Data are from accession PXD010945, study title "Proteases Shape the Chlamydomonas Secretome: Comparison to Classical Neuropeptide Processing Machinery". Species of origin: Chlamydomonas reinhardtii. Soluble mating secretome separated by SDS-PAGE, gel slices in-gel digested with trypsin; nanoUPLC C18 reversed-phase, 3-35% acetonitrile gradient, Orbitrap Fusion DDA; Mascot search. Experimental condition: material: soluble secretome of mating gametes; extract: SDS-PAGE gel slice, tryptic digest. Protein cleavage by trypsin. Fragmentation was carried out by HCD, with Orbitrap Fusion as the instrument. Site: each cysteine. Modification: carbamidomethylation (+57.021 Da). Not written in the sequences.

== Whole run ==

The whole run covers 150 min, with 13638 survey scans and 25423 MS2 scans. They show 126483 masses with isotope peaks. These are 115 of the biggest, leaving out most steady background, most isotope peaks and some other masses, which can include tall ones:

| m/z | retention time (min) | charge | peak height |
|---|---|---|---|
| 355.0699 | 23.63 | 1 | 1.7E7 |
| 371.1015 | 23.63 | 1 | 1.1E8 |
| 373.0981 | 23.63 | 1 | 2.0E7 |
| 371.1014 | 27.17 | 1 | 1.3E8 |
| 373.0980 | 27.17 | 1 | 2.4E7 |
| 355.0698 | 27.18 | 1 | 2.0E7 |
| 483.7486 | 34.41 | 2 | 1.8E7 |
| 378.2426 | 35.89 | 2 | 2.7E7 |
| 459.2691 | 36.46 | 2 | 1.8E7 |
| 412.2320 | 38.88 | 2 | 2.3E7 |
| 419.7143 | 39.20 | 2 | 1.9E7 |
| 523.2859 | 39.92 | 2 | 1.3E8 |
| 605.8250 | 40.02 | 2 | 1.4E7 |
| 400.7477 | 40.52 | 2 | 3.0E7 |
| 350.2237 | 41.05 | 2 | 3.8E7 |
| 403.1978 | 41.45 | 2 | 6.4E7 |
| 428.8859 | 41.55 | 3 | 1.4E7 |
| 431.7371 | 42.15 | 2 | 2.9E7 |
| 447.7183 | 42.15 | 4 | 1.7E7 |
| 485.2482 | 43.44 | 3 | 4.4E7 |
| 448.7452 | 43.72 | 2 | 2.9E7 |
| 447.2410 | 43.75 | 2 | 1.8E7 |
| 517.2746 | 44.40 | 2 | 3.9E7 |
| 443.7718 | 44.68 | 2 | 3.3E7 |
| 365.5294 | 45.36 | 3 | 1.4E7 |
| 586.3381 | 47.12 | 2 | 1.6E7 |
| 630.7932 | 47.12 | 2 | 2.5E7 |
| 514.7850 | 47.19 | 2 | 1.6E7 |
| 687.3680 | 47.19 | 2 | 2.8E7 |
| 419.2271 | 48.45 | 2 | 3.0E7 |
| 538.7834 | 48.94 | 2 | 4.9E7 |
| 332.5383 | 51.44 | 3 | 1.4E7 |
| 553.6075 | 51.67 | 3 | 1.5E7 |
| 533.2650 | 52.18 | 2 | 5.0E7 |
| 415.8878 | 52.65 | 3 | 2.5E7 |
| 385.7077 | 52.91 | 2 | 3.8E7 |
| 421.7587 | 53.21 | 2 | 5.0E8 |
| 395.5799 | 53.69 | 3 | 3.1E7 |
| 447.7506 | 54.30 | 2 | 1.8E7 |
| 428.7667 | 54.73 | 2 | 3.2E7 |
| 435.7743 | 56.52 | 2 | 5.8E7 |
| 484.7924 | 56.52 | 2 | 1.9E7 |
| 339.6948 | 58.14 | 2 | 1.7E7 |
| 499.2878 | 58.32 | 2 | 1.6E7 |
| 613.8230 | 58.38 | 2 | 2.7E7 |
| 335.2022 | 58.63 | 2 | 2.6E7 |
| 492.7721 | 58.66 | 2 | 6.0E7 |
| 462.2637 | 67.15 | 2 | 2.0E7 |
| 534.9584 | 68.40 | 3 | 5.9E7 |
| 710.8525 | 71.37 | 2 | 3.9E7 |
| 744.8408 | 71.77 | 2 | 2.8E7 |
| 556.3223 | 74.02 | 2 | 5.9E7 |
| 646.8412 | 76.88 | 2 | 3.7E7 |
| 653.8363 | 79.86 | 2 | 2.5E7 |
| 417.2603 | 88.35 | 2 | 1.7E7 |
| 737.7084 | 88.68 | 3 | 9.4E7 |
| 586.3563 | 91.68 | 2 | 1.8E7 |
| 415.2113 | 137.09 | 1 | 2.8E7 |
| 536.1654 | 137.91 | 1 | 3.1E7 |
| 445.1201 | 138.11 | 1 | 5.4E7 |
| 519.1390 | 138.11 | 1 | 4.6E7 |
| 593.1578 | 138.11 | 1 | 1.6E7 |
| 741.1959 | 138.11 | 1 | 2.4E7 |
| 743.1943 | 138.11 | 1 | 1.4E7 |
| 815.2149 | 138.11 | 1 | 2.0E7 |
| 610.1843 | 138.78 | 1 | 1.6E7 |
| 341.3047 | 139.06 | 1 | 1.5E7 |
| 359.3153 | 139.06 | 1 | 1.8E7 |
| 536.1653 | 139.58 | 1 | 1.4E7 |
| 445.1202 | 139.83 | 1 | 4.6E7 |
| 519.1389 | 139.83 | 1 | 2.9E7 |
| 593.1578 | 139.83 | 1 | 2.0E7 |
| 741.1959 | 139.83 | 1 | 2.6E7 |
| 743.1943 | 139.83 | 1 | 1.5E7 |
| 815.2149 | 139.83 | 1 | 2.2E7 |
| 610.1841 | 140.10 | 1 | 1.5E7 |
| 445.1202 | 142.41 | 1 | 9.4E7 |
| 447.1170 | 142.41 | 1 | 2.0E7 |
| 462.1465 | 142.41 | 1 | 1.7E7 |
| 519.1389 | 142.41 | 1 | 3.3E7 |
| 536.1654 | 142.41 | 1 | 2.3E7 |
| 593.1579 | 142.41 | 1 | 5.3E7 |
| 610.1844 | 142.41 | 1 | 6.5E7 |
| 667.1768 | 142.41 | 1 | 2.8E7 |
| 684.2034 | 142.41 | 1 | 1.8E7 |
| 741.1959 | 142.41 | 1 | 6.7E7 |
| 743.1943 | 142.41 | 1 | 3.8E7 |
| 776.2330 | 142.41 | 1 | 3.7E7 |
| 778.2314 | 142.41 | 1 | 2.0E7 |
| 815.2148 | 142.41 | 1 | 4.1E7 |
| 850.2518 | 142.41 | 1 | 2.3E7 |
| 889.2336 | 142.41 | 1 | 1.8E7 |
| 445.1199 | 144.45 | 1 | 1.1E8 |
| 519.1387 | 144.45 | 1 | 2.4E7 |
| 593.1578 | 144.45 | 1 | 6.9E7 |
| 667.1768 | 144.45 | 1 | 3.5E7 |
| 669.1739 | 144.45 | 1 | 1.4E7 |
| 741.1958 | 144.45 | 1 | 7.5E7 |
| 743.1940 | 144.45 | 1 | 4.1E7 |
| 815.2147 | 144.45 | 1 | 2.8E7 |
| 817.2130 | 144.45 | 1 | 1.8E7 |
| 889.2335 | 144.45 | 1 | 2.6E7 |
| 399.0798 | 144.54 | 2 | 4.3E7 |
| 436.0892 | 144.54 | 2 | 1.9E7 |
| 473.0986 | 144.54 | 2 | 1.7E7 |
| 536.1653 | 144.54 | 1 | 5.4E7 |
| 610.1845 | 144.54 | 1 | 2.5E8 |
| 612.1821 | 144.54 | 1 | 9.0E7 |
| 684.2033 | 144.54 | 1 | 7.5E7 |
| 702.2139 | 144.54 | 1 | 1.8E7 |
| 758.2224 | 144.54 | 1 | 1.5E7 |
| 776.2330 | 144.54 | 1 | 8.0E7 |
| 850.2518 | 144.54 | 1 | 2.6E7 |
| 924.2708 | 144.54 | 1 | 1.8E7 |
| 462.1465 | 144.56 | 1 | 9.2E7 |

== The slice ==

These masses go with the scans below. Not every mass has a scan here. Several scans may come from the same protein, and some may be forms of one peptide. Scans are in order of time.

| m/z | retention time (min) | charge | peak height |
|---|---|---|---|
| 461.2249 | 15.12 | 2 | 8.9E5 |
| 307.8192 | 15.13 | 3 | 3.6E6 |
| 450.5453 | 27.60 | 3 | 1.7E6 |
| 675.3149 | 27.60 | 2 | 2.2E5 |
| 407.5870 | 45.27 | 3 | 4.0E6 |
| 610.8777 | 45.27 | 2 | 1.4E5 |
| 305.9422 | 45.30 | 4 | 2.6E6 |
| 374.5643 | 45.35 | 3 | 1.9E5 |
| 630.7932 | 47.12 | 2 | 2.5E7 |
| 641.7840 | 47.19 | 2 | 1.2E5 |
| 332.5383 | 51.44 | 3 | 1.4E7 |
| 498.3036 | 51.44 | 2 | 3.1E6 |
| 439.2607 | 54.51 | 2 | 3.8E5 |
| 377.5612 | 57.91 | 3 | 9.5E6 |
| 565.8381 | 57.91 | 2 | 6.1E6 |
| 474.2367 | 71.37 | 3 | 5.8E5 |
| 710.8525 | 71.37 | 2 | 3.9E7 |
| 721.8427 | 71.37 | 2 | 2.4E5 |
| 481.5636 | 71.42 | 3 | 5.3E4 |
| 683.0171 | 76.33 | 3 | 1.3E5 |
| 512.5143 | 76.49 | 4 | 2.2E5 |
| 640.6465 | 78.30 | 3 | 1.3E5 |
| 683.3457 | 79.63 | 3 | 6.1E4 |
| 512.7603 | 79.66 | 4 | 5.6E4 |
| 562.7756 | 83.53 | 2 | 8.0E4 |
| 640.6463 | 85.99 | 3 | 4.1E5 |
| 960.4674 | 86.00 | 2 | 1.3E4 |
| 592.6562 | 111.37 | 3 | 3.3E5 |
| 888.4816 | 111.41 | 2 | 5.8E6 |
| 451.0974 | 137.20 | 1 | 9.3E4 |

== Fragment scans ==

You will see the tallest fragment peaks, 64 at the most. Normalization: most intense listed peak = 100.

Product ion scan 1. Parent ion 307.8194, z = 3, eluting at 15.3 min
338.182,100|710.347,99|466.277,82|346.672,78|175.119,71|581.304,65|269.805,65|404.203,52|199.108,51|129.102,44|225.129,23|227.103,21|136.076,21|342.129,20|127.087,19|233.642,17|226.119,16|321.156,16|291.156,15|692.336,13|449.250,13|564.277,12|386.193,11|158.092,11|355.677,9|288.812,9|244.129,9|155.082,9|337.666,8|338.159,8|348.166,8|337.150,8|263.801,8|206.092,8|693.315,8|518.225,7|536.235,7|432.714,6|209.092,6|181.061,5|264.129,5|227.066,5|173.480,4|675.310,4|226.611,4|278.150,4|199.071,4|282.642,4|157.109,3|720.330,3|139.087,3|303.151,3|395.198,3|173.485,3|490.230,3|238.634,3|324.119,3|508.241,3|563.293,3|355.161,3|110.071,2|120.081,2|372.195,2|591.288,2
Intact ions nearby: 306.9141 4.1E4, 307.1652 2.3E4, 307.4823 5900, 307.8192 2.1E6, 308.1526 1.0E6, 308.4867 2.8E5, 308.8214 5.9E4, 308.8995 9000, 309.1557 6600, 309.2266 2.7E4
First choice: GGPEDKYR
Posterior probability: 0.99
Other possibilities: none found
Protein: Phosphoglycerate kinase, chloroplastic (P41758)
Peak annotations:
m/z 127.087: internal GP-CO
m/z 136.076: Y immonium
m/z 155.082: internal GP
m/z 157.109: y_1-H2O
m/z 158.092: y_1-NH3
m/z 175.119: y_1
m/z 199.108: internal PE-CO
m/z 209.092: internal PE-H2O
m/z 225.129: y_3-NH3^2+
m/z 227.103: internal PE
m/z 233.642: y_3^2+
m/z 244.129: internal DK
m/z 269.805: y_6^3+
m/z 282.642: y_4-NH3^2+
m/z 288.812: y_7^3+
m/z 291.156: y_4^2+
m/z 321.156: y_2-NH3
m/z 324.119: internal PED-H2O
m/z 338.182: y_2
m/z 342.129: internal PED
m/z 346.672: y_5-H2O^2+
m/z 355.677: y_5^2+
m/z 395.198: y_6-H2O^2+
m/z 404.203: y_6^2+
m/z 432.714: y_7^2+
m/z 449.250: y_3-NH3
m/z 466.277: y_3
m/z 536.235: internal EDKY
m/z 563.293: y_4-H2O
m/z 564.277: y_4-NH3
m/z 581.304: y_4
m/z 692.336: y_5-H2O
m/z 693.315: y_5-NH3
m/z 710.347: y_5

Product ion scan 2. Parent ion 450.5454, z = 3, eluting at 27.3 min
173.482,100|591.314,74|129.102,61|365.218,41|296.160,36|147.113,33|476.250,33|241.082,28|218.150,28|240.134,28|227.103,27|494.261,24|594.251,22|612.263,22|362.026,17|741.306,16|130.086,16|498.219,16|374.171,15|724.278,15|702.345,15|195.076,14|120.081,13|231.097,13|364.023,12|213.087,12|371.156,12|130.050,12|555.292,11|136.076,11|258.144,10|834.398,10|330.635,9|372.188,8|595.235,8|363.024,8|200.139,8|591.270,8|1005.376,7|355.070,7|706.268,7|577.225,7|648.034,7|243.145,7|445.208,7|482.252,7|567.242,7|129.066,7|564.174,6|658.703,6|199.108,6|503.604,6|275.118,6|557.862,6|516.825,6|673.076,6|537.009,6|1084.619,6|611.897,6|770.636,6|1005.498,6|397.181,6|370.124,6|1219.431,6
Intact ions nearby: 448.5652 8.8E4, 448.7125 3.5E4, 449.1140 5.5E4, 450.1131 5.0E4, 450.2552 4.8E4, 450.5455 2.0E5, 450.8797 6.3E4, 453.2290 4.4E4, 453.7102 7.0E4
First choice: EEEKNEPEFAK
Posterior probability: 0.99
Other possibilities: none found
Protein: Phosphoglycerate kinase, chloroplastic (P41758)
Peak annotations:
m/z 120.081: F immonium
m/z 129.102: y_1-H2O
m/z 130.086: y_1-NH3
m/z 147.113: y_1
m/z 199.108: internal EP-CO
m/z 200.139: y_2-H2O
m/z 218.150: y_2
m/z 227.103: internal EP
m/z 231.097: a_2
m/z 240.134: internal EK-H2O
m/z 241.082: b_2-H2O
m/z 243.145: internal KN
m/z 258.144: internal EK
m/z 296.160: y_5^2+
m/z 365.218: y_3
m/z 370.124: b_3-H2O
m/z 371.156: b_6-H2O^2+
m/z 372.188: internal EKN
m/z 374.171: internal PEF
m/z 445.208: internal PEFA
m/z 476.250: y_4-H2O
m/z 494.261: y_4
m/z 498.219: b_4-H2O
m/z 591.314: y_5
m/z 612.263: b_5-H2O
m/z 702.345: y_6-H2O
m/z 741.306: b_6-H2O
m/z 834.398: y_7

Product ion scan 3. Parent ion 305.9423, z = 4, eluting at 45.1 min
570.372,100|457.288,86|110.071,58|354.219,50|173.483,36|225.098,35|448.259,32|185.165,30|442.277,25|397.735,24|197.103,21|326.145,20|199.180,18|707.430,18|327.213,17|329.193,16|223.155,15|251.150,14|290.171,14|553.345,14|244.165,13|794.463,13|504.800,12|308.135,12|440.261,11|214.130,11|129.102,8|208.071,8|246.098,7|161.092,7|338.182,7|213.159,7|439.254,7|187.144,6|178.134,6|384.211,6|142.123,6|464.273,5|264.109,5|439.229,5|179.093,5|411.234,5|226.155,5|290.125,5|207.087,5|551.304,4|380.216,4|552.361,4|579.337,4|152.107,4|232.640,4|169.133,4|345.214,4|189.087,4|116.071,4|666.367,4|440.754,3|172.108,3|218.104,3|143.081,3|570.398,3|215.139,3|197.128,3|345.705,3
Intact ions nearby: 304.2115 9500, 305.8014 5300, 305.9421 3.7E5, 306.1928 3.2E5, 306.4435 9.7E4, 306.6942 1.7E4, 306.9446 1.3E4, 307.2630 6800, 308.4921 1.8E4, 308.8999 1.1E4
First choice: VLLTSHLGRPK
Posterior probability: 0.99
Other possibilities: none found
Protein: Phosphoglycerate kinase, chloroplastic (P41758)
Peak annotations:
m/z 110.071: H immonium
m/z 129.102: y_1-H2O
m/z 161.092: internal TS-CO
m/z 185.165: a_2
m/z 187.144: internal LT-CO
m/z 189.087: internal TS
m/z 197.103: internal SH-CO
m/z 197.128: internal LT-H2O
m/z 207.087: internal SH-H2O
m/z 213.159: b_2
m/z 214.130: internal GR
m/z 215.139: internal LT
m/z 223.155: internal HL-CO
m/z 225.098: internal SH
m/z 226.155: y_2-H2O
m/z 244.165: y_2
m/z 251.150: internal HL
m/z 308.135: internal TSH-H2O
m/z 326.145: internal TSH
m/z 327.213: internal LGR
m/z 338.182: internal SHL
m/z 345.705: y_6-NH3^2+
m/z 354.219: y_6^2+
m/z 397.735: y_7^2+
m/z 439.229: internal LTSH
m/z 439.254: y_8-H2O^2+
m/z 440.261: y_4-NH3
m/z 448.259: y_8^2+
m/z 457.288: y_4
m/z 464.273: internal HLGR
m/z 504.800: y_9^2+
m/z 553.345: y_5-NH3
m/z 570.372: y_5
m/z 707.430: y_6
m/z 794.463: y_7

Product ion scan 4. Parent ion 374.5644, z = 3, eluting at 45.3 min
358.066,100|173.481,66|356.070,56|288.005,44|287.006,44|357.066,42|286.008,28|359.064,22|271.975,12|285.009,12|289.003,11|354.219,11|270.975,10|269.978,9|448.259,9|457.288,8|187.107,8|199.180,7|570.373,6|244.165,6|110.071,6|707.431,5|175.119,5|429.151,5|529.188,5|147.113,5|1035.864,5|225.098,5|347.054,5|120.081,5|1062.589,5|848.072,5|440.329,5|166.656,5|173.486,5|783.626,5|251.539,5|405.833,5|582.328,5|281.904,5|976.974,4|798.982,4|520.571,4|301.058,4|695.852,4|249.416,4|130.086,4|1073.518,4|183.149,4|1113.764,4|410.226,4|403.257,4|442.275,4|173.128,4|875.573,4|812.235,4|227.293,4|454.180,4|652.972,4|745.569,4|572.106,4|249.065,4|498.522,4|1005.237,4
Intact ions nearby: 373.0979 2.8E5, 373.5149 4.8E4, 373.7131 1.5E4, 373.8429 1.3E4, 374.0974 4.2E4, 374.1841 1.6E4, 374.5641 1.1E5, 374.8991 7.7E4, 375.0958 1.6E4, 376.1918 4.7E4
Compared with scan 3, the neutral mass is about 99.07 Da lighter. The peaks in common include that scan's y_2, y_4, y_5, y_6, y_6^2+ and y_8^2+.
First choice: LLTSHLGRPK
Posterior probability: 0.85
Other possibilities: none found
Protein: Phosphoglycerate kinase, chloroplastic (P41758)
Peak annotations:
m/z 110.071: H immonium
m/z 130.086: y_1-NH3
m/z 147.113: y_1
m/z 199.180: a_2
m/z 244.165: y_2
m/z 354.219: y_6^2+
m/z 448.259: y_8^2+
m/z 457.288: y_4
m/z 570.373: y_5
m/z 707.431: y_6

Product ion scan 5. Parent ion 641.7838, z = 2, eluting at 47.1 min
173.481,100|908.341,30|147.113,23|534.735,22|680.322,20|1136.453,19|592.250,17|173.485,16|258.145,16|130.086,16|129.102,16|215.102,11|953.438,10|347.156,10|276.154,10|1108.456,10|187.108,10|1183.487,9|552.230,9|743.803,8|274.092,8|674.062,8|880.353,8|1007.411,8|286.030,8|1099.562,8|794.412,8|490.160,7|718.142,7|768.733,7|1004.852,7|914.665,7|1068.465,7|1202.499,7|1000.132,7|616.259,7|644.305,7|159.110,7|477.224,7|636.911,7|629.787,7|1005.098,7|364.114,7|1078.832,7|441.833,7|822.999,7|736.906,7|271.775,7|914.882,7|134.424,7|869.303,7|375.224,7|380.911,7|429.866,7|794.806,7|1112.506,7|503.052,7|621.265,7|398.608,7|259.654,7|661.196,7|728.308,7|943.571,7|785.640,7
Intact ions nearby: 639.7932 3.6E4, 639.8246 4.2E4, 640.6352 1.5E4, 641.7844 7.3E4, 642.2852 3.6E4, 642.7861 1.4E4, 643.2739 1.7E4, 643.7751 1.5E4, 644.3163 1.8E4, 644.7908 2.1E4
First choice: VDDCIGPEVEK and a sodium ion in place of a proton (+21.982 Da), position not fixed by the fragments
Posterior probability: 0.90
Other possibilities: none found
Protein: Phosphoglycerate kinase, chloroplastic (P41758)
Peak annotations:
m/z 129.102: y_1-H2O
m/z 130.086: y_1-NH3
m/z 147.113: y_1
m/z 187.108: a_2
m/z 215.102: b_2
m/z 258.145: y_2-H2O
m/z 276.154: y_2
m/z 375.224: y_3
m/z 477.224: y_8^2+
m/z 490.160: b_4
m/z 534.735: y_9^2+
m/z 592.250: y_10^2+
m/z 680.322: y_6
m/z 880.353: a_8
m/z 908.341: b_8
m/z 953.438: y_8
m/z 1007.411: b_9
m/z 1068.465: y_9
m/z 1108.456: a_10
m/z 1136.453: b_10
m/z 1183.487: y_10

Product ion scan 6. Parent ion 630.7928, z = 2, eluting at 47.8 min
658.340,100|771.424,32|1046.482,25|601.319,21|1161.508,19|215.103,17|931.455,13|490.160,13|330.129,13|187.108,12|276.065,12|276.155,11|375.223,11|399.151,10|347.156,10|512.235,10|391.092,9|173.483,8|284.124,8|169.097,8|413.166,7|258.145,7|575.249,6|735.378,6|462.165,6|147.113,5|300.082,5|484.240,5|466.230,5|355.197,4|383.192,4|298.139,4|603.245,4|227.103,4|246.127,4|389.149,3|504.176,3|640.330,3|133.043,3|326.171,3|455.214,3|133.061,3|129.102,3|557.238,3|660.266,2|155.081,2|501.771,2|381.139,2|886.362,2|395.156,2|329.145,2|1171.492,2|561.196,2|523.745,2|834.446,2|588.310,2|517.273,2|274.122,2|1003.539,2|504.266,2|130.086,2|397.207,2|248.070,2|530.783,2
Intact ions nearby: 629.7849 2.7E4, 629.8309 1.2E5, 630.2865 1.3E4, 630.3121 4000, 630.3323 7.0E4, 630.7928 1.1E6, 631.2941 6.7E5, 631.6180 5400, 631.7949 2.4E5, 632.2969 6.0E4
Compared with scan 5, the neutral mass is about 21.98 Da lighter. Shared peaks include scan 5's b_2, b_4, y_1, y_2 and y_3. Moved by the same mass, divided by the ion's charge: scan 5's b_8 to 886.362, y_6 to 658.340, y_8 to 931.455, y_8^2+ to 466.230, y_9 to 1046.482.
First choice: VDDCIGPEVEK
Posterior probability: 0.99
Other possibilities: none found
Protein: Phosphoglycerate kinase, chloroplastic (P41758)
Peak annotations:
m/z 129.102: y_1-H2O
m/z 130.086: y_1-NH3
m/z 133.043: C(cam) immonium
m/z 147.113: y_1
m/z 155.081: internal GP
m/z 187.108: a_2
m/z 215.103: b_2
m/z 227.103: internal PE
m/z 246.127: internal CI-CO
m/z 248.070: internal DC-CO
m/z 258.145: y_2-H2O
m/z 274.122: internal CI
m/z 276.065: internal DC
m/z 276.155: y_2
m/z 284.124: internal GPE
m/z 326.171: internal PEV
m/z 330.129: b_3
m/z 375.223: y_3
m/z 383.192: internal GPEV
m/z 389.149: internal DCI
m/z 391.092: internal DDC
m/z 397.207: internal IGPE
m/z 455.214: internal PEVE
m/z 462.165: a_4
m/z 466.230: y_8^2+
m/z 490.160: b_4
m/z 504.176: internal DDCI
m/z 504.266: y_4
m/z 523.745: y_9^2+
m/z 575.249: a_5
m/z 601.319: y_5
m/z 603.245: b_5
m/z 640.330: y_6-H2O
m/z 658.340: y_6
m/z 660.266: b_6
m/z 771.424: y_7
m/z 886.362: b_8
m/z 931.455: y_8
m/z 1046.482: y_9
m/z 1161.508: y_10

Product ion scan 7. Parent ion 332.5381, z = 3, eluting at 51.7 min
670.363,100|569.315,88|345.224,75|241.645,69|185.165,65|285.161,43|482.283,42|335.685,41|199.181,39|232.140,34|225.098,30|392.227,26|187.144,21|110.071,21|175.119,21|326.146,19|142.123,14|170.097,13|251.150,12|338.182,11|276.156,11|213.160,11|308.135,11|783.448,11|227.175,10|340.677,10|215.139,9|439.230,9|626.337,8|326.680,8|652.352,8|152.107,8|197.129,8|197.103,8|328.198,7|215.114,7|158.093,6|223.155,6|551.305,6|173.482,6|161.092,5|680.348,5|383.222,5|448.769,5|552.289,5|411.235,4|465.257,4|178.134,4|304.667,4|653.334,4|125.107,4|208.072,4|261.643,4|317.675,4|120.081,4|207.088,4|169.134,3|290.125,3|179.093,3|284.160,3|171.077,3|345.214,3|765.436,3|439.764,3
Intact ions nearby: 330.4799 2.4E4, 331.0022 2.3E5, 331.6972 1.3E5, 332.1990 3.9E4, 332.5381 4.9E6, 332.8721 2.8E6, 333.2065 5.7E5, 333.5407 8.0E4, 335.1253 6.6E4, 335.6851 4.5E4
Compared with scan 3, the neutral mass is about 225.15 Da lighter. Shared peaks include that scan's b_2. Shifted by that mass, divided by the ion's charge: that scan's y_4 to 232.140 (y_2 here), y_5 to 345.224 (y_3 here), y_6 to 482.283 (y_4 here), y_6^2+ to 241.645 (y_4^2+ here), y_7 to 569.315 (y_5 here).
First choice: VLLTSHLGR
Posterior probability: 0.99
Other possibilities: none found
Protein: Phosphoglycerate kinase, chloroplastic (P41758)
Peak annotations:
m/z 110.071: H immonium
m/z 158.093: y_1-NH3
m/z 175.119: y_1
m/z 185.165: a_2
m/z 187.144: internal LT-CO
m/z 197.103: internal SH-CO
m/z 197.129: internal LT-H2O
m/z 199.181: internal LL-CO
m/z 207.088: internal SH-H2O
m/z 213.160: b_2
m/z 215.114: y_2-NH3
m/z 215.139: internal LT
m/z 223.155: internal HL-CO
m/z 225.098: internal SH
m/z 227.175: internal LL
m/z 232.140: y_2
m/z 241.645: y_4^2+
m/z 251.150: internal HL
m/z 276.156: y_5-H2O^2+
m/z 285.161: y_5^2+
m/z 308.135: internal TSH-H2O
m/z 326.146: internal TSH
m/z 326.680: y_6-H2O^2+
m/z 328.198: y_3-NH3
m/z 335.685: y_6^2+
m/z 338.182: internal SHL
m/z 345.224: y_3
m/z 383.222: y_7-H2O^2+
m/z 392.227: y_7^2+
m/z 439.230: internal LTSH
m/z 439.764: y_8-H2O^2+
m/z 448.769: y_8^2+
m/z 465.257: y_4-NH3
m/z 482.283: y_4
m/z 551.305: y_5-H2O
m/z 552.289: y_5-NH3
m/z 569.315: y_5
m/z 652.352: y_6-H2O
m/z 653.334: y_6-NH3
m/z 670.363: y_6
m/z 765.436: y_7-H2O
m/z 783.448: y_7

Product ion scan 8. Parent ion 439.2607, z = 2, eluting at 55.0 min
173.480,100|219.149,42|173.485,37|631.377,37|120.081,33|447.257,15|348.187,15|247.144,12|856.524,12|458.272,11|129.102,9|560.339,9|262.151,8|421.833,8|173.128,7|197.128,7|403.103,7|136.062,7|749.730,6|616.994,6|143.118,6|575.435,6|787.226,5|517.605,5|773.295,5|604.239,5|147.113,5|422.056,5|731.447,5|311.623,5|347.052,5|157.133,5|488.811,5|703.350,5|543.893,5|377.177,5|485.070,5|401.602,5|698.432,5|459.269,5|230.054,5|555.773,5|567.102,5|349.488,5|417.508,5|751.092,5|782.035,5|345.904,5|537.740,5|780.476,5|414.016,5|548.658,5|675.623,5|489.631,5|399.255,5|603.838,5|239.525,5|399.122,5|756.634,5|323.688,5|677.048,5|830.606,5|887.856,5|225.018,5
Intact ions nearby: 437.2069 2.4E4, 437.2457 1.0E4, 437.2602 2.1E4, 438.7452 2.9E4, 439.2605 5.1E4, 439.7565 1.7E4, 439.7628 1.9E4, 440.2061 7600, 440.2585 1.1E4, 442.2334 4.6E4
First choice: FVAIVGGSK
Posterior probability: 0.99
Other possibilities: none found
Protein: Phosphoglycerate kinase, chloroplastic (P41758)
Peak annotations:
m/z 120.081: F immonium
m/z 129.102: y_1-H2O
m/z 147.113: y_1
m/z 219.149: a_2
m/z 247.144: b_2
m/z 348.187: y_4
m/z 447.257: y_5
m/z 560.339: y_6
m/z 631.377: y_7

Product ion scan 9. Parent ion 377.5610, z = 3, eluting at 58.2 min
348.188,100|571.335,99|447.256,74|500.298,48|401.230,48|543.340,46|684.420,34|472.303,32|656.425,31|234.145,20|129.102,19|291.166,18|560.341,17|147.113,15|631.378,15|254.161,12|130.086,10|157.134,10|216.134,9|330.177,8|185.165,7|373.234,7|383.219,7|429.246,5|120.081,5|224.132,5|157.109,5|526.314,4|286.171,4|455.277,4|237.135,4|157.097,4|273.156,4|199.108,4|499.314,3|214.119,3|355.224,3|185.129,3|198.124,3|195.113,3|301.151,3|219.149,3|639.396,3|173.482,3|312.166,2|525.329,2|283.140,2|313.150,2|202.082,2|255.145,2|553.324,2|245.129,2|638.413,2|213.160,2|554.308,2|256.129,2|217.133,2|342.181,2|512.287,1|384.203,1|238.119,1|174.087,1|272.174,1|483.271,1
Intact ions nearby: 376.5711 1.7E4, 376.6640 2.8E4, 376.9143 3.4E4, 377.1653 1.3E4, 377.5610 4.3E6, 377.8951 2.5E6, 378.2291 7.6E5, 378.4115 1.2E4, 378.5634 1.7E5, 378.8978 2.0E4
Relative to scan 8, the neutral mass is about 253.15 Da heavier. Shared peaks include scan 8's y_1, y_4, y_5, y_6 and y_7. Moved by the same mass: that scan's b_2 to 500.298 (b_4 here).
First choice: RPFVAIVGGSK
Posterior probability: 0.99
Other possibilities: none found
Protein: Phosphoglycerate kinase, chloroplastic (P41758)
Peak annotations:
m/z 120.081: F immonium
m/z 129.102: y_1-H2O
m/z 130.086: y_1-NH3
m/z 147.113: y_1
m/z 157.097: internal VG
m/z 157.134: internal AI-CO
m/z 185.129: internal AI
m/z 185.165: internal IV-CO
m/z 202.082: internal GGS
m/z 213.160: internal IV
m/z 214.119: internal VGG
m/z 216.134: y_2-H2O
m/z 217.133: internal PF-CO
m/z 224.132: y_5^2+
m/z 234.145: y_2
m/z 237.135: b_2-NH3
m/z 245.129: internal PF
m/z 254.161: b_2
m/z 273.156: y_3-H2O
m/z 286.171: b_5^2+
m/z 291.166: y_3
m/z 301.151: internal VGGS
m/z 330.177: y_4-H2O
m/z 348.188: y_4
m/z 373.234: a_3
m/z 383.219: b_3-H2O
m/z 384.203: b_3-NH3
m/z 401.230: b_3
m/z 429.246: y_5-H2O
m/z 447.256: y_5
m/z 472.303: a_4
m/z 483.271: b_4-NH3
m/z 500.298: b_4
m/z 543.340: a_5
m/z 553.324: b_5-H2O
m/z 554.308: b_5-NH3
m/z 560.341: y_6
m/z 571.335: b_5
m/z 631.378: y_7
m/z 656.425: a_6
m/z 684.420: b_6

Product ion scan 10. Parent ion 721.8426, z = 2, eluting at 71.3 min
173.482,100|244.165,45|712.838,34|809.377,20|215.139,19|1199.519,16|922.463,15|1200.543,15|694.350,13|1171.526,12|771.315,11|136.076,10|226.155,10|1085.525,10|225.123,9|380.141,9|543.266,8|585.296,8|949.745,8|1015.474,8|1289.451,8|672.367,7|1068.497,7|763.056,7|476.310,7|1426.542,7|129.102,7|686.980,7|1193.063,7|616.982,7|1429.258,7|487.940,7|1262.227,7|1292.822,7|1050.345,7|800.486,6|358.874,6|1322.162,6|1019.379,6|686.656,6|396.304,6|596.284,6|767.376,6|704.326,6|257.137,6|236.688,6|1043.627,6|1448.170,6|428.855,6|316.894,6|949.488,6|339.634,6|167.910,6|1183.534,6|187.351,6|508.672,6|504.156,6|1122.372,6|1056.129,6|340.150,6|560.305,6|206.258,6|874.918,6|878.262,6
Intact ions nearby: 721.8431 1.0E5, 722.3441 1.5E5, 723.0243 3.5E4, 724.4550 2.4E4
First choice: ELDYLDGAVSNPK with a sodium ion in place of a proton (+21.982 Da); the site is not settled
Posterior probability: 0.90
Other possibilities: none found
Protein: Phosphoglycerate kinase, chloroplastic (P41758)
Peak annotations:
m/z 129.102: y_1-H2O
m/z 136.076: Y immonium
m/z 215.139: a_2
m/z 225.123: b_2-H2O
m/z 226.155: y_2-H2O
m/z 244.165: y_2
m/z 340.150: b_3-H2O
m/z 543.266: y_10^2+
m/z 672.367: y_7
m/z 712.838: parent-H2O^2+
m/z 771.315: b_6
m/z 809.377: y_8
m/z 922.463: y_9
m/z 1068.497: y_10-NH3
m/z 1085.525: y_10
m/z 1171.526: a_11
m/z 1183.534: y_11-NH3
m/z 1199.519: b_11
m/z 1200.543: y_11

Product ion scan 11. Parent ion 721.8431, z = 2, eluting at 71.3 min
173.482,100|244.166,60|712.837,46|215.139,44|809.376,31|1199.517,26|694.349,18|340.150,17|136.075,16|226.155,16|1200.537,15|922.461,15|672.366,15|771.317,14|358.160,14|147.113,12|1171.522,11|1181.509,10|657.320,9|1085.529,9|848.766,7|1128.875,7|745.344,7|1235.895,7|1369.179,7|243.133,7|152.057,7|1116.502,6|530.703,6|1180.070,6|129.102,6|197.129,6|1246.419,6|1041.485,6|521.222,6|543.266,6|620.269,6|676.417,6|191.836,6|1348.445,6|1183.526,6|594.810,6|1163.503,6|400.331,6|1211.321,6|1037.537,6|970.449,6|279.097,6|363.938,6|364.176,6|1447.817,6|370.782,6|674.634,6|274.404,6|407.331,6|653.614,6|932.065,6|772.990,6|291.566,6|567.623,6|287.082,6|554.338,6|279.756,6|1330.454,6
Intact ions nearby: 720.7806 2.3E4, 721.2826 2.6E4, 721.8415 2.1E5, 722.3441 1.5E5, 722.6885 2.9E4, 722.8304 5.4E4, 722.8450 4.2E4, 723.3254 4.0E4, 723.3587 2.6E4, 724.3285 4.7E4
Same precursor as scan 10 and at about the same time. The peaks in common include scan 10's b_6, b_11, y_2, y_7, y_8, y_9, y_10 and y_10^2+.
First choice: ELDYLDGAVSNPK with a sodium ion in place of a proton (+21.982 Da); the site is not settled
Posterior probability: 0.90
Other possibilities: none found
Protein: Phosphoglycerate kinase, chloroplastic (P41758)
Peak annotations:
m/z 129.102: y_1-H2O
m/z 136.075: Y immonium
m/z 147.113: y_1
m/z 215.139: a_2
m/z 226.155: y_2-H2O
m/z 243.133: b_2
m/z 244.166: y_2
m/z 279.097: internal DY
m/z 340.150: b_3-H2O
m/z 358.160: b_3
m/z 521.222: b_4
m/z 543.266: y_10^2+
m/z 657.320: y_12^2+
m/z 672.366: y_7
m/z 712.837: parent-H2O^2+
m/z 771.317: b_6
m/z 809.376: y_8
m/z 922.461: y_9
m/z 1085.529: y_10
m/z 1171.522: a_11
m/z 1181.509: b_11-H2O
m/z 1183.526: y_11-NH3
m/z 1199.517: b_11

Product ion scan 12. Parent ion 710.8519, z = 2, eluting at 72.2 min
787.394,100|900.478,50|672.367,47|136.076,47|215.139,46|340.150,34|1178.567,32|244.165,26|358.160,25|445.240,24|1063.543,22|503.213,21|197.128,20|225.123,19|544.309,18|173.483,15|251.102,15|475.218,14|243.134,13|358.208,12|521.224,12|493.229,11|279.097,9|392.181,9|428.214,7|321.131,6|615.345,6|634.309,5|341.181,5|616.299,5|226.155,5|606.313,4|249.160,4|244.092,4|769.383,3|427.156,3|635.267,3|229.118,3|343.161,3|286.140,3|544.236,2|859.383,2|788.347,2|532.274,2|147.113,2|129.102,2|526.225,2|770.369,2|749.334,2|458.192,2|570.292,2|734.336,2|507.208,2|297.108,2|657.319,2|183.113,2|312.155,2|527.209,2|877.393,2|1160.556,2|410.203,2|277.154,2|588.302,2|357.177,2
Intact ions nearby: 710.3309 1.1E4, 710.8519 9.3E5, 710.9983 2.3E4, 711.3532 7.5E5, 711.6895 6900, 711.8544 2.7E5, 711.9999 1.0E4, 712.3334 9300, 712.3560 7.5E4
Against scan 10, this peptide measures about 21.98 Da lighter. Recurring here: scan 10's y_2 and y_7. Shifted by that mass, divided by the ion's charge: scan 10's b_6 to 749.334, y_8 to 787.394, y_9 to 900.478, y_10 to 1063.543, y_10^2+ to 532.274.
First choice: ELDYLDGAVSNPK
Posterior probability: 0.99
Other possibilities: none found
Protein: Phosphoglycerate kinase, chloroplastic (P41758)
Peak annotations:
m/z 129.102: y_1-H2O
m/z 136.076: Y immonium
m/z 147.113: y_1
m/z 215.139: a_2
m/z 225.123: b_2-H2O
m/z 226.155: y_2-H2O
m/z 229.118: internal LD
m/z 243.134: b_2
m/z 244.092: internal DGA
m/z 244.165: y_2
m/z 249.160: internal YL-CO
m/z 251.102: internal DY-CO
m/z 277.154: internal YL
m/z 279.097: internal DY
m/z 286.140: internal LDG
m/z 340.150: b_3-H2O
m/z 341.181: y_3-NH3
m/z 343.161: internal DGAV
m/z 357.177: internal LDGA
m/z 358.160: b_3
m/z 358.208: y_3
m/z 392.181: internal LDY
m/z 428.214: y_4-NH3
m/z 445.240: y_4
m/z 493.229: a_4
m/z 503.213: b_4-H2O
m/z 507.208: internal DYLD
m/z 521.224: b_4
m/z 532.274: y_10^2+
m/z 544.309: y_5
m/z 606.313: a_5
m/z 615.345: y_6
m/z 616.299: b_5-H2O
m/z 634.309: b_5
m/z 672.367: y_7
m/z 749.334: b_6
m/z 769.383: y_8-H2O
m/z 770.369: y_8-NH3
m/z 787.394: y_8
m/z 788.347: b_7-H2O
m/z 859.383: b_8-H2O
m/z 877.393: b_8
m/z 900.478: y_9
m/z 1063.543: y_10
m/z 1160.556: y_11-H2O
m/z 1178.567: y_11

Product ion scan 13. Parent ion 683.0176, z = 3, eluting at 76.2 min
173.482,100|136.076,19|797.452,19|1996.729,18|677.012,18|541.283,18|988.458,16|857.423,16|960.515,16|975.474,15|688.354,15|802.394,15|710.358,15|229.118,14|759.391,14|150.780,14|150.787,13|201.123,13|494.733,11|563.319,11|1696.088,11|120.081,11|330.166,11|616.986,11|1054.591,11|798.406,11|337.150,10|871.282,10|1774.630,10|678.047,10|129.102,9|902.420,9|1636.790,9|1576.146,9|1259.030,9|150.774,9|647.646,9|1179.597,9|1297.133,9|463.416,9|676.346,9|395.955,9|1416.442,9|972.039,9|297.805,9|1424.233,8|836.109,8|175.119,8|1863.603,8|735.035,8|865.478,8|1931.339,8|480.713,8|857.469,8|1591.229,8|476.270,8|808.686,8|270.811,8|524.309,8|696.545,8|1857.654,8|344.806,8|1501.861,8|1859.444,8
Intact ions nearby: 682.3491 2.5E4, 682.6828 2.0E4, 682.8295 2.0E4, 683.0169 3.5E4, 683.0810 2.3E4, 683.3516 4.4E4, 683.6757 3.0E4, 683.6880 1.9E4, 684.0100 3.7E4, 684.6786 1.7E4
First choice: KLAANADLYVNDAFGTAHR
Posterior probability: 0.90
Other possibilities: none found
Protein: Phosphoglycerate kinase, chloroplastic (P41758)
Peak annotations:
m/z 120.081: F immonium
m/z 136.076: Y immonium
m/z 175.119: y_1
m/z 494.733: y_9^2+
m/z 541.283: y_5
m/z 677.012: parent-H2O^3+
m/z 688.354: y_6
m/z 759.391: y_7
m/z 797.452: b_8
m/z 960.515: b_9
m/z 988.458: y_9

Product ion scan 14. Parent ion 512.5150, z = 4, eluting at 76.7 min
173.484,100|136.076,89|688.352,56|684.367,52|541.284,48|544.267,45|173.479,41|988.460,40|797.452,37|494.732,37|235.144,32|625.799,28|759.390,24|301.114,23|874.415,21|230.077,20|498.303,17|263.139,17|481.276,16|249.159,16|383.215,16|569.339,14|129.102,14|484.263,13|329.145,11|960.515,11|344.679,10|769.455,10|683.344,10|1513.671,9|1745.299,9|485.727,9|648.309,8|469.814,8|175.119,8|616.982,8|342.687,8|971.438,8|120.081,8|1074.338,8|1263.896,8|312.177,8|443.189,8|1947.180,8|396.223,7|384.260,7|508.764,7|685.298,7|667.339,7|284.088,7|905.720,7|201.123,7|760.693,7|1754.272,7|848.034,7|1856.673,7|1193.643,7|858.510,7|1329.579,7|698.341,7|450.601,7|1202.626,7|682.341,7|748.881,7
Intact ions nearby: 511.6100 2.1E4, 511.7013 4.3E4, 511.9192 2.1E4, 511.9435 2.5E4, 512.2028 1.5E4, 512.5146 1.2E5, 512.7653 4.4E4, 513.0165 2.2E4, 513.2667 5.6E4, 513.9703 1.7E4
The same neutral mass as scan 13, in a different charge state. The peaks in common include that scan's b_8, b_9, y_1, y_5, y_6, y_7, y_9 and y_9^2+.
First choice: KLAANADLYVNDAFGTAHR
Posterior probability: 0.99
Other possibilities: none found
Protein: Phosphoglycerate kinase, chloroplastic (P41758)
Peak annotations:
m/z 120.081: F immonium
m/z 136.076: Y immonium
m/z 175.119: y_1
m/z 230.077: internal ND
m/z 235.144: internal YV-CO
m/z 263.139: internal YV
m/z 301.114: internal NAD
m/z 312.177: y_2
m/z 329.145: internal VND
m/z 342.687: b_7^2+
m/z 344.679: y_6^2+
m/z 383.215: y_3
m/z 384.260: b_4
m/z 481.276: b_5-NH3
m/z 484.263: y_4
m/z 485.727: y_9-H2O^2+
m/z 494.732: y_9^2+
m/z 498.303: b_5
m/z 541.284: y_5
m/z 544.267: y_10^2+
m/z 569.339: b_6
m/z 625.799: y_11^2+
m/z 667.339: b_7-NH3
m/z 682.341: y_12^2+
m/z 684.367: b_7
m/z 688.352: y_6
m/z 759.390: y_7
m/z 769.455: a_8
m/z 797.452: b_8
m/z 874.415: y_8
m/z 960.515: b_9
m/z 971.438: y_9-NH3
m/z 988.460: y_9

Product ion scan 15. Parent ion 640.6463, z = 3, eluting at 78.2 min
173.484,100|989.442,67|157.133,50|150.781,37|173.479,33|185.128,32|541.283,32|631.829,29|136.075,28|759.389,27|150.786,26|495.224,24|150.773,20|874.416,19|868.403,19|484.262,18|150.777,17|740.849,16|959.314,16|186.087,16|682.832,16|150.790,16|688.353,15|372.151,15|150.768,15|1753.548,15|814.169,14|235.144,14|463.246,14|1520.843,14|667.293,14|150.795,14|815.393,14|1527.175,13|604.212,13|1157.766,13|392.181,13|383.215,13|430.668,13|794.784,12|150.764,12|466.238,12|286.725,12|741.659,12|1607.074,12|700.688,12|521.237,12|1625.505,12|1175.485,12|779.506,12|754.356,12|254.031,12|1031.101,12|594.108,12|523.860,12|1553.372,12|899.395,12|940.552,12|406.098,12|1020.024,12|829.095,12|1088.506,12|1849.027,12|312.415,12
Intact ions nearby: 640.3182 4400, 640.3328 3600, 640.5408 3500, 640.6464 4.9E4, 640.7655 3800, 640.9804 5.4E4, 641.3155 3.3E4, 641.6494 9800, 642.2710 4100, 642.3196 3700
Against scan 14, this peptide measures about 127.11 Da lighter. The peaks in common include that scan's y_3, y_4, y_5, y_6, y_7 and y_8.
First choice: LAANADLYVN[Deamidated]DAFGTAHR
Posterior probability: 0.99
Other possibilities: none found
Protein: Phosphoglycerate kinase, chloroplastic (P41758)
Peak annotations:
m/z 136.075: Y immonium
m/z 157.133: a_2
m/z 185.128: b_2
m/z 372.151: internal ANAD
m/z 383.215: y_3
m/z 392.181: internal DLY
m/z 484.262: y_4
m/z 495.224: y_9^2+
m/z 541.283: y_5
m/z 682.832: y_12^2+
m/z 688.353: y_6
m/z 759.389: y_7
m/z 815.393: b_8-NH3
m/z 868.403: y_16^2+
m/z 874.416: y_8
m/z 989.442: y_9
m/z 1088.506: y_10

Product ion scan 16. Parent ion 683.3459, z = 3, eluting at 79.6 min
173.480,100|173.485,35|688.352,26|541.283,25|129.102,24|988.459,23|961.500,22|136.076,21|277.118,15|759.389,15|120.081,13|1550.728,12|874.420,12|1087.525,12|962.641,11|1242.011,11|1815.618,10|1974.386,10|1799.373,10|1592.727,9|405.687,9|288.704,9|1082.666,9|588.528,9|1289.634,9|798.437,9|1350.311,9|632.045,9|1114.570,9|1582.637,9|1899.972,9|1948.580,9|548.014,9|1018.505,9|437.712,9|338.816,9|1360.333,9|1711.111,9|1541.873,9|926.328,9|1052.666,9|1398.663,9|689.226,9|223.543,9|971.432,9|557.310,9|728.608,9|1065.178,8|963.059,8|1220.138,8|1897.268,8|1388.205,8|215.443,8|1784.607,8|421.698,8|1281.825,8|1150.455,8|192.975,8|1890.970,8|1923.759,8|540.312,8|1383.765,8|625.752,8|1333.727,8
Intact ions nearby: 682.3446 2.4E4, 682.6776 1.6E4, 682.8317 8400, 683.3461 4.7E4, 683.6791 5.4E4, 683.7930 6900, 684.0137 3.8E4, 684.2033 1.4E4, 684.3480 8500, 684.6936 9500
Compared with scan 13, the neutral mass is about 0.98 Da heavier. Shared peaks include scan 13's y_5, y_6, y_7 and y_9. Shifted by that mass: scan 13's b_8 to 798.437, b_9 to 961.500.
First choice: KLAAN[Deamidated]ADLYVNDAFGTAHR
Posterior probability: 0.75
Other possibilities: none found
Protein: Phosphoglycerate kinase, chloroplastic (P41758), if the peptide is right
Peak annotations:
m/z 120.081: F immonium
m/z 136.076: Y immonium
m/z 437.712: y_8^2+
m/z 541.283: y_5
m/z 688.352: y_6
m/z 759.389: y_7
m/z 798.437: b_8
m/z 874.420: y_8
m/z 961.500: b_9
m/z 971.432: y_9-NH3
m/z 988.459: y_9
m/z 1087.525: y_10
m/z 1289.634: b_12

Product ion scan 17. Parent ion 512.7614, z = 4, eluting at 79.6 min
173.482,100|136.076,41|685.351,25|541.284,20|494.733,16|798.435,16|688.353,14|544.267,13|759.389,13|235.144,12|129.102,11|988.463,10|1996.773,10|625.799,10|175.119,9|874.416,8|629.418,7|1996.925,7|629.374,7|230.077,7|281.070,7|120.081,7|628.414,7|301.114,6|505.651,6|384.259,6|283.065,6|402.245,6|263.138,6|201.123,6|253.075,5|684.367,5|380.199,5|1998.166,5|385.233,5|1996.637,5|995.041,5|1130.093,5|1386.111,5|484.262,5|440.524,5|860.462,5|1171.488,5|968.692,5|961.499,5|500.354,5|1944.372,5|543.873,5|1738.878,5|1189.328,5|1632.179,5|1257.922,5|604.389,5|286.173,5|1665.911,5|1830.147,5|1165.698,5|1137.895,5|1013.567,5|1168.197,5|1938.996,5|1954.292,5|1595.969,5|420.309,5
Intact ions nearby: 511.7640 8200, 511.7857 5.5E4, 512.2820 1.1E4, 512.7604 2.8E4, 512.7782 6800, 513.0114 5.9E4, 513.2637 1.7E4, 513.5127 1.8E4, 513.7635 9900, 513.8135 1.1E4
Relative to scan 13, this peptide measures about 0.99 Da heavier. Recurring here: that scan's y_1, y_5, y_6, y_7, y_9 and y_9^2+. Shifted by that mass: that scan's b_8 to 798.435, b_9 to 961.499.
First choice: KLAAN[Deamidated]ADLYVNDAFGTAHR
Posterior probability: 0.95
Other possibilities: none found
Protein: Phosphoglycerate kinase, chloroplastic (P41758)
Peak annotations:
m/z 120.081: F immonium
m/z 136.076: Y immonium
m/z 175.119: y_1
m/z 301.114: internal NDA
m/z 380.199: y_7^2+
m/z 384.259: b_4
m/z 484.262: y_4
m/z 494.733: y_9^2+
m/z 541.284: y_5
m/z 544.267: y_10^2+
m/z 625.799: y_11^2+
m/z 685.351: b_7
m/z 688.353: y_6
m/z 759.389: y_7
m/z 798.435: b_8
m/z 874.416: y_8
m/z 961.499: b_9
m/z 988.463: y_9

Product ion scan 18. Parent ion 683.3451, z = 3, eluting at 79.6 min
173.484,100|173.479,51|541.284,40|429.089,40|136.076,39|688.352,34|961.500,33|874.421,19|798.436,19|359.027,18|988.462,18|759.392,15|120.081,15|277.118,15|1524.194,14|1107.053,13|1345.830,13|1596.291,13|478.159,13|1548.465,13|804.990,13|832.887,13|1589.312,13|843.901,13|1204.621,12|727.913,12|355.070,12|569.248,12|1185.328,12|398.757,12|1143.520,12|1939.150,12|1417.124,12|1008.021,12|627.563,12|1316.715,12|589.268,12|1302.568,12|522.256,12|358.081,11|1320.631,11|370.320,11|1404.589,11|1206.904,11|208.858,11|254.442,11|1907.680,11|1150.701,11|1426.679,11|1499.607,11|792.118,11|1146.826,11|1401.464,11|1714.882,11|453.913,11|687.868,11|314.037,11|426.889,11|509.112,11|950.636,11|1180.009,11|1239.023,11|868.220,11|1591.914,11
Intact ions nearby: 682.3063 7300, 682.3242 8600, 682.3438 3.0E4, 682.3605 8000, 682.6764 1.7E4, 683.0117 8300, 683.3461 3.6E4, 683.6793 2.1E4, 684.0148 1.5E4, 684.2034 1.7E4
Same neutral mass as scan 17, at another charge and at about the same time. Recurring here: scan 17's b_8, b_9, y_5, y_6, y_7, y_8 and y_9.
First choice: KLAAN[Deamidated]ADLYVNDAFGTAHR
Posterior probability: 0.85
Other possibilities: none found
Protein: Phosphoglycerate kinase, chloroplastic (P41758)
Peak annotations:
m/z 120.081: F immonium
m/z 136.076: Y immonium
m/z 541.284: y_5
m/z 688.352: y_6
m/z 759.392: y_7
m/z 798.436: b_8
m/z 832.887: y_15^2+
m/z 874.421: y_8
m/z 961.500: b_9
m/z 988.462: y_9

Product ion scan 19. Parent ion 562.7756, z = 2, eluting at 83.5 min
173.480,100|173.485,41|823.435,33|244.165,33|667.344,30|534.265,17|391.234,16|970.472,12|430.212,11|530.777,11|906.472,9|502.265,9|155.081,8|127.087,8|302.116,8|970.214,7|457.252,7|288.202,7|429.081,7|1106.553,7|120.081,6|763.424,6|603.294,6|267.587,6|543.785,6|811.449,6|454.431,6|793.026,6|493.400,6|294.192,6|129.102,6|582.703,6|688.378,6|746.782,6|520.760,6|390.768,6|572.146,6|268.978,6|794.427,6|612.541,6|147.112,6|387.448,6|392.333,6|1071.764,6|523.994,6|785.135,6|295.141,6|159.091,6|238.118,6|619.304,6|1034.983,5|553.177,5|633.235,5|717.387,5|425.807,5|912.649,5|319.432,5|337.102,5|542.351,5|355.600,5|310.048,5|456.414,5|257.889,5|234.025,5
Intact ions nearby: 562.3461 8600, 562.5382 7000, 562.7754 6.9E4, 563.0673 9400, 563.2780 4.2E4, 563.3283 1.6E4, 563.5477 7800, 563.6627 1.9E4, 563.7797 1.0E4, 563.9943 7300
First choice: GPM[Oxidation]GVFEFPK
Posterior probability: 0.99
Other possibilities: none found
Protein: a variant or close relative of Phosphoglycerate kinase, chloroplastic (P41758)
Peak annotations:
m/z 120.081: F immonium
m/z 127.087: a_2
m/z 129.102: y_1-H2O
m/z 147.112: y_1
m/z 155.081: b_2
m/z 238.118: b_3-CH4SO
m/z 244.165: y_2
m/z 295.141: b_4-CH4SO
m/z 302.116: b_3
m/z 391.234: y_3
m/z 502.265: y_4-H2O
m/z 530.777: parent-CH4SO^2+
m/z 534.265: y_9^2+
m/z 667.344: y_5
m/z 823.435: y_7
m/z 906.472: y_8-CH4SO
m/z 970.472: y_8

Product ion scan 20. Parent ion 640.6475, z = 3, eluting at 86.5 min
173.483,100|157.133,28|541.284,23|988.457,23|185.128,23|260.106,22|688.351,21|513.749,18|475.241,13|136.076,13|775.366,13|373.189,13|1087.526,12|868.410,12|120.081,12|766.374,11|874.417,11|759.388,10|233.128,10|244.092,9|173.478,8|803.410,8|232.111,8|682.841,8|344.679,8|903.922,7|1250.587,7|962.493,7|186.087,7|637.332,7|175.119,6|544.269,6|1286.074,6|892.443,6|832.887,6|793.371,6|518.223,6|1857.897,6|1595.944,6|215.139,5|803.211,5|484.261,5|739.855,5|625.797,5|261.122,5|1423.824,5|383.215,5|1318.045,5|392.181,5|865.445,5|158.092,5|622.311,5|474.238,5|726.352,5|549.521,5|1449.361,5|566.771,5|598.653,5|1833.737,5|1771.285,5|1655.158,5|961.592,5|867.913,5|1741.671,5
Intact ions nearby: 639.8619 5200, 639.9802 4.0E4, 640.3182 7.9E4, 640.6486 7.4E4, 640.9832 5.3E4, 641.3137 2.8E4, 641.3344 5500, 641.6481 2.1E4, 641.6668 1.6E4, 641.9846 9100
The same precursor as scan 15, but 8 min later. A modification may sit on another residue here, which would move the fragments between the two sites. Shared peaks include scan 15's b_2, y_3, y_4, y_5, y_6, y_7, y_8 and y_16^2+.
First choice: LAAN[Deamidated]ADLYVNDAFGTAHR
Posterior probability: 0.99
Other possibilities: none found
Protein: Phosphoglycerate kinase, chloroplastic (P41758)
Peak annotations:
m/z 120.081: F immonium
m/z 136.076: Y immonium
m/z 157.133: a_2
m/z 158.092: y_1-NH3
m/z 175.119: y_1
m/z 185.128: b_2
m/z 344.679: y_6^2+
m/z 383.215: y_3
m/z 392.181: internal DLY
m/z 484.261: y_4
m/z 541.284: y_5
m/z 544.269: y_10^2+
m/z 625.797: y_11^2+
m/z 688.351: y_6
m/z 739.855: y_13^2+
m/z 759.388: y_7
m/z 766.374: y_14-H2O^2+
m/z 775.366: y_14^2+
m/z 832.887: y_15^2+
m/z 868.410: y_16^2+
m/z 874.417: y_8
m/z 903.922: y_17^2+
m/z 988.457: y_9
m/z 1087.526: y_10
m/z 1250.587: y_11

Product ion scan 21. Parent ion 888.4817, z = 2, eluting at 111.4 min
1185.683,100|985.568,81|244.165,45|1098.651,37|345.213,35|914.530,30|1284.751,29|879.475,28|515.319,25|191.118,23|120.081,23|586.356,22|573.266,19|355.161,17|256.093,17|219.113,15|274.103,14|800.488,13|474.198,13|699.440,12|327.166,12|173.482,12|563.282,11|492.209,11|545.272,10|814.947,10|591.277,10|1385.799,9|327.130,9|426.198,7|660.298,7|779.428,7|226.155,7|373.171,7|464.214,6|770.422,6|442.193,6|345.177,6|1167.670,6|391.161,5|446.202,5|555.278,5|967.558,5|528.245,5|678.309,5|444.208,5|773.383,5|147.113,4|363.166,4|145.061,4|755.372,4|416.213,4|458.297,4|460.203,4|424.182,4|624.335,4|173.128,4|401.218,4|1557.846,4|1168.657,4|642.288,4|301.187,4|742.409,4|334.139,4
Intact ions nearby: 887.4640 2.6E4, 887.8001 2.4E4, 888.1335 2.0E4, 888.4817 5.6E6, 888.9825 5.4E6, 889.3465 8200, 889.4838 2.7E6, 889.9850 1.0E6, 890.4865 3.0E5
First choice: FAN[Deamidated]GTVSIANTLAGLTPK
Posterior probability: 0.99
Other possibilities: none found
Protein: a variant or close relative of Phosphoglycerate kinase, chloroplastic (P41758)
Peak annotations:
m/z 120.081: F immonium
m/z 147.113: y_1
m/z 191.118: a_2
m/z 219.113: b_2
m/z 226.155: y_2-H2O
m/z 244.165: y_2
m/z 256.093: internal N[Deamidated]GT-H2O
m/z 274.103: internal N[Deamidated]GT
m/z 334.139: b_3
m/z 345.177: internal GTVS
m/z 345.213: y_3
m/z 363.166: a_4
m/z 373.171: internal N[Deamidated]GTV
m/z 391.161: b_4
m/z 458.297: y_4
m/z 464.214: a_5
m/z 474.198: b_5-H2O
m/z 492.209: b_5
m/z 515.319: y_5
m/z 563.282: a_6
m/z 573.266: b_6-H2O
m/z 586.356: y_6
m/z 591.277: b_6
m/z 660.298: b_7-H2O
m/z 678.309: b_7
m/z 699.440: y_7
m/z 770.422: y_16-H2O^2+
m/z 773.383: b_8-H2O
m/z 779.428: y_16^2+
m/z 800.488: y_8
m/z 814.947: y_17^2+
m/z 879.475: parent-H2O^2+
m/z 914.530: y_9
m/z 967.558: y_10-H2O
m/z 985.568: y_10
m/z 1098.651: y_11
m/z 1167.670: y_12-H2O
m/z 1168.657: y_12-NH3
m/z 1185.683: y_12
m/z 1284.751: y_13
m/z 1385.799: y_14
m/z 1557.846: y_16

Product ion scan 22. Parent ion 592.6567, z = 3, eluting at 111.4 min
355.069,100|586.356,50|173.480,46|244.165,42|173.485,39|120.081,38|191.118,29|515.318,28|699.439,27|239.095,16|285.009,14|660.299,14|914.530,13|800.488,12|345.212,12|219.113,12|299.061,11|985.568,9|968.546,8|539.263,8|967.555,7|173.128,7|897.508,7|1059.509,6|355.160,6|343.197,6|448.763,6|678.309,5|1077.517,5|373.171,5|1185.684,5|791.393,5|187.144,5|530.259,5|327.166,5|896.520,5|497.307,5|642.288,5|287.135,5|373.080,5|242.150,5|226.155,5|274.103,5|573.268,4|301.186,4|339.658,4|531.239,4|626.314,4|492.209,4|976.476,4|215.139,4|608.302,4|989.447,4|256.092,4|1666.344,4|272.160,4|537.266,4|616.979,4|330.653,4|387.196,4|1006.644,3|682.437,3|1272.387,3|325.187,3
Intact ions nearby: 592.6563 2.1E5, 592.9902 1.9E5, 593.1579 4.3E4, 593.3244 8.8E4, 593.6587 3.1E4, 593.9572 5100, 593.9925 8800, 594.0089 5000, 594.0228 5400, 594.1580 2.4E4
Same neutral mass as scan 21, in a different charge state and at about the same time. The peaks in common include that scan's y_3, y_5, y_6, y_7, y_8, y_9, y_10 and y_12.
First choice: FAN[Deamidated]GTVSIANTLAGLTPK
Posterior probability: 0.95
Other possibilities: none found
Protein: a variant or close relative of Phosphoglycerate kinase, chloroplastic (P41758)
Peak annotations:
m/z 120.081: F immonium
m/z 187.144: internal TL-CO
m/z 191.118: a_2
m/z 215.139: internal TL
m/z 219.113: b_2
m/z 226.155: y_2-H2O
m/z 242.150: internal LAG
m/z 244.165: y_2
m/z 256.092: internal N[Deamidated]GT-H2O
m/z 272.160: internal SIA
m/z 274.103: internal N[Deamidated]GT
m/z 287.135: internal ANT
m/z 343.197: internal TLAG
m/z 345.212: y_3
m/z 373.171: internal N[Deamidated]GTV
m/z 448.763: y_9-H2O^2+
m/z 492.209: b_5
m/z 497.307: y_5-H2O
m/z 515.318: y_5
m/z 573.268: b_6-H2O
m/z 586.356: y_6
m/z 660.299: b_7-H2O
m/z 678.309: b_7
m/z 699.439: y_7
m/z 791.393: b_8
m/z 800.488: y_8
m/z 896.520: y_9-H2O
m/z 897.508: y_9-NH3
m/z 914.530: y_9
m/z 967.555: y_10-H2O
m/z 968.546: y_10-NH3
m/z 976.476: b_10
m/z 985.568: y_10
m/z 1059.509: b_11-H2O
m/z 1077.517: b_11
m/z 1185.684: y_12

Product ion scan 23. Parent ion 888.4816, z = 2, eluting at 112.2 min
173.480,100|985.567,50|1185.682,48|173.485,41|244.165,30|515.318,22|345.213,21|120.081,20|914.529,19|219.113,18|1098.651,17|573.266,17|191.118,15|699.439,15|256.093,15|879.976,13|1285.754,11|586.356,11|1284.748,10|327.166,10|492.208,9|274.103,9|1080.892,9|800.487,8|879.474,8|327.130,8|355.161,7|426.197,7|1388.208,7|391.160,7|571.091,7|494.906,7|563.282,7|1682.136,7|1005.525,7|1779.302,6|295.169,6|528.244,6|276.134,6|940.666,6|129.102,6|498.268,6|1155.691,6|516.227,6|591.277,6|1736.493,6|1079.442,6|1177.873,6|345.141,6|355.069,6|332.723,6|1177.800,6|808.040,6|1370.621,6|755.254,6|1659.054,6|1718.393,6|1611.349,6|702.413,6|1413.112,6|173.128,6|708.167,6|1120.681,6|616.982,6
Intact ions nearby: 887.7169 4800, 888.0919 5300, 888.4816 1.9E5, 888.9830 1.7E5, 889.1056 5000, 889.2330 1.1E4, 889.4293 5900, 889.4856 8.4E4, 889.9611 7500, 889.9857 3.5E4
Same precursor as scan 21. The peaks in common include that scan's y_6, y_7, y_8, y_9, y_10, y_11, y_12 and y_13.
First choice: FAN[Deamidated]GTVSIANTLAGLTPK
Posterior probability: 0.98
Other possibilities: none found
Protein: a variant or close relative of Phosphoglycerate kinase, chloroplastic (P41758)
Peak annotations:
m/z 120.081: F immonium
m/z 129.102: y_1-H2O
m/z 191.118: a_2
m/z 219.113: b_2
m/z 244.165: y_2
m/z 256.093: internal N[Deamidated]GT-H2O
m/z 274.103: internal N[Deamidated]GT
m/z 345.141: internal AN[Deamidated]GT
m/z 345.213: y_3
m/z 391.160: b_4
m/z 492.208: b_5
m/z 515.318: y_5
m/z 563.282: a_6
m/z 573.266: b_6-H2O
m/z 586.356: y_6
m/z 591.277: b_6
m/z 699.439: y_7
m/z 800.487: y_8
m/z 879.474: parent-H2O^2+
m/z 879.976: parent-H2O^2+ M+1
m/z 914.529: y_9
m/z 985.567: y_10
m/z 1098.651: y_11
m/z 1185.682: y_12
m/z 1284.748: y_13
m/z 1285.754: y_13 M+1

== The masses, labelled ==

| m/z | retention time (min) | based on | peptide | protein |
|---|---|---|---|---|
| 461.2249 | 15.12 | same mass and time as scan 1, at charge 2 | GGPEDKYR | Phosphoglycerate kinase, chloroplastic (P41758) |
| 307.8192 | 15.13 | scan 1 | GGPEDKYR | Phosphoglycerate kinase, chloroplastic (P41758) |
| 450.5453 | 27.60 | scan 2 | EEEKNEPEFAK | Phosphoglycerate kinase, chloroplastic (P41758) |
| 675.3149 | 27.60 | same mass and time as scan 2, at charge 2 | EEEKNEPEFAK | Phosphoglycerate kinase, chloroplastic (P41758) |
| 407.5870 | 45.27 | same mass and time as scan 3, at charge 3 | VLLTSHLGRPK | Phosphoglycerate kinase, chloroplastic (P41758) |
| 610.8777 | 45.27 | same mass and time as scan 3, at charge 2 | VLLTSHLGRPK | Phosphoglycerate kinase, chloroplastic (P41758) |
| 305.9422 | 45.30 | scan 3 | VLLTSHLGRPK | Phosphoglycerate kinase, chloroplastic (P41758) |
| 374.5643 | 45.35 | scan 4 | LLTSHLGRPK | Phosphoglycerate kinase, chloroplastic (P41758) |
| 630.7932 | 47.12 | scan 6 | VDDCIGPEVEK | Phosphoglycerate kinase, chloroplastic (P41758) |
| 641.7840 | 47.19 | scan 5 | VDDCIGPEVEK + a sodium ion in place of a proton (+21.982 Da) (site open) | Phosphoglycerate kinase, chloroplastic (P41758) |
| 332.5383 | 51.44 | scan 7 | VLLTSHLGR | Phosphoglycerate kinase, chloroplastic (P41758) |
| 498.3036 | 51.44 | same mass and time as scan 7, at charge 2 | VLLTSHLGR | Phosphoglycerate kinase, chloroplastic (P41758) |
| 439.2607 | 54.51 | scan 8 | FVAIVGGSK | Phosphoglycerate kinase, chloroplastic (P41758) |
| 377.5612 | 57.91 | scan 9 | RPFVAIVGGSK | Phosphoglycerate kinase, chloroplastic (P41758) |
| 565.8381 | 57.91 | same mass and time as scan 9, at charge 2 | RPFVAIVGGSK | Phosphoglycerate kinase, chloroplastic (P41758) |
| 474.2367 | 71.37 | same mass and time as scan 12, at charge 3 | ELDYLDGAVSNPK | Phosphoglycerate kinase, chloroplastic (P41758) |
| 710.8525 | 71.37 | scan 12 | ELDYLDGAVSNPK | Phosphoglycerate kinase, chloroplastic (P41758) |
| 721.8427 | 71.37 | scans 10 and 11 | ELDYLDGAVSNPK plus a sodium ion in place of a proton (+21.982 Da), site not determined | Phosphoglycerate kinase, chloroplastic (P41758) |
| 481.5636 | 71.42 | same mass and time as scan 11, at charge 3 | ELDYLDGAVSNPK + a sodium ion in place of a proton (+21.982 Da) (site open) | Phosphoglycerate kinase, chloroplastic (P41758) |
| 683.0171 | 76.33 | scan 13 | KLAANADLYVNDAFGTAHR | Phosphoglycerate kinase, chloroplastic (P41758) |
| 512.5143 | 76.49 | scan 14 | KLAANADLYVNDAFGTAHR | Phosphoglycerate kinase, chloroplastic (P41758) |
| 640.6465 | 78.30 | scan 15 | LAANADLYVN[Deamidated]DAFGTAHR | Phosphoglycerate kinase, chloroplastic (P41758) |
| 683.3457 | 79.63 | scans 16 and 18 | KLAAN[Deamidated]ADLYVNDAFGTAHR | Phosphoglycerate kinase, chloroplastic (P41758) |
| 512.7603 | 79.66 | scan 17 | KLAAN[Deamidated]ADLYVNDAFGTAHR | Phosphoglycerate kinase, chloroplastic (P41758) |
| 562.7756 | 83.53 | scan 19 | GPM[Oxidation]GVFEFPK | a variant or close relative of Phosphoglycerate kinase, chloroplastic (P41758) |
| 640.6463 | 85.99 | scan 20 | LAAN[Deamidated]ADLYVNDAFGTAHR | Phosphoglycerate kinase, chloroplastic (P41758) |
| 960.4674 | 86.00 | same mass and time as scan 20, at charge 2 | LAAN[Deamidated]ADLYVNDAFGTAHR | Phosphoglycerate kinase, chloroplastic (P41758) |
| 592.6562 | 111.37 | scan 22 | FAN[Deamidated]GTVSIANTLAGLTPK | a variant or close relative of Phosphoglycerate kinase, chloroplastic (P41758) |
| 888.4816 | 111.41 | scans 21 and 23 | FAN[Deamidated]GTVSIANTLAGLTPK | a variant or close relative of Phosphoglycerate kinase, chloroplastic (P41758) |
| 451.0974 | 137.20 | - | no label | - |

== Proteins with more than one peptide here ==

- Scans 1, 2, 3, 4, 5, 6, 7, 8, 9, 10, 11, 12, 13, 14, 15, 17, 18, 19, 20, 21, 22 and 23: 13 peptides of Phosphoglycerate kinase, chloroplastic (P41758) or of its close relatives. Scan 16 may belong here too.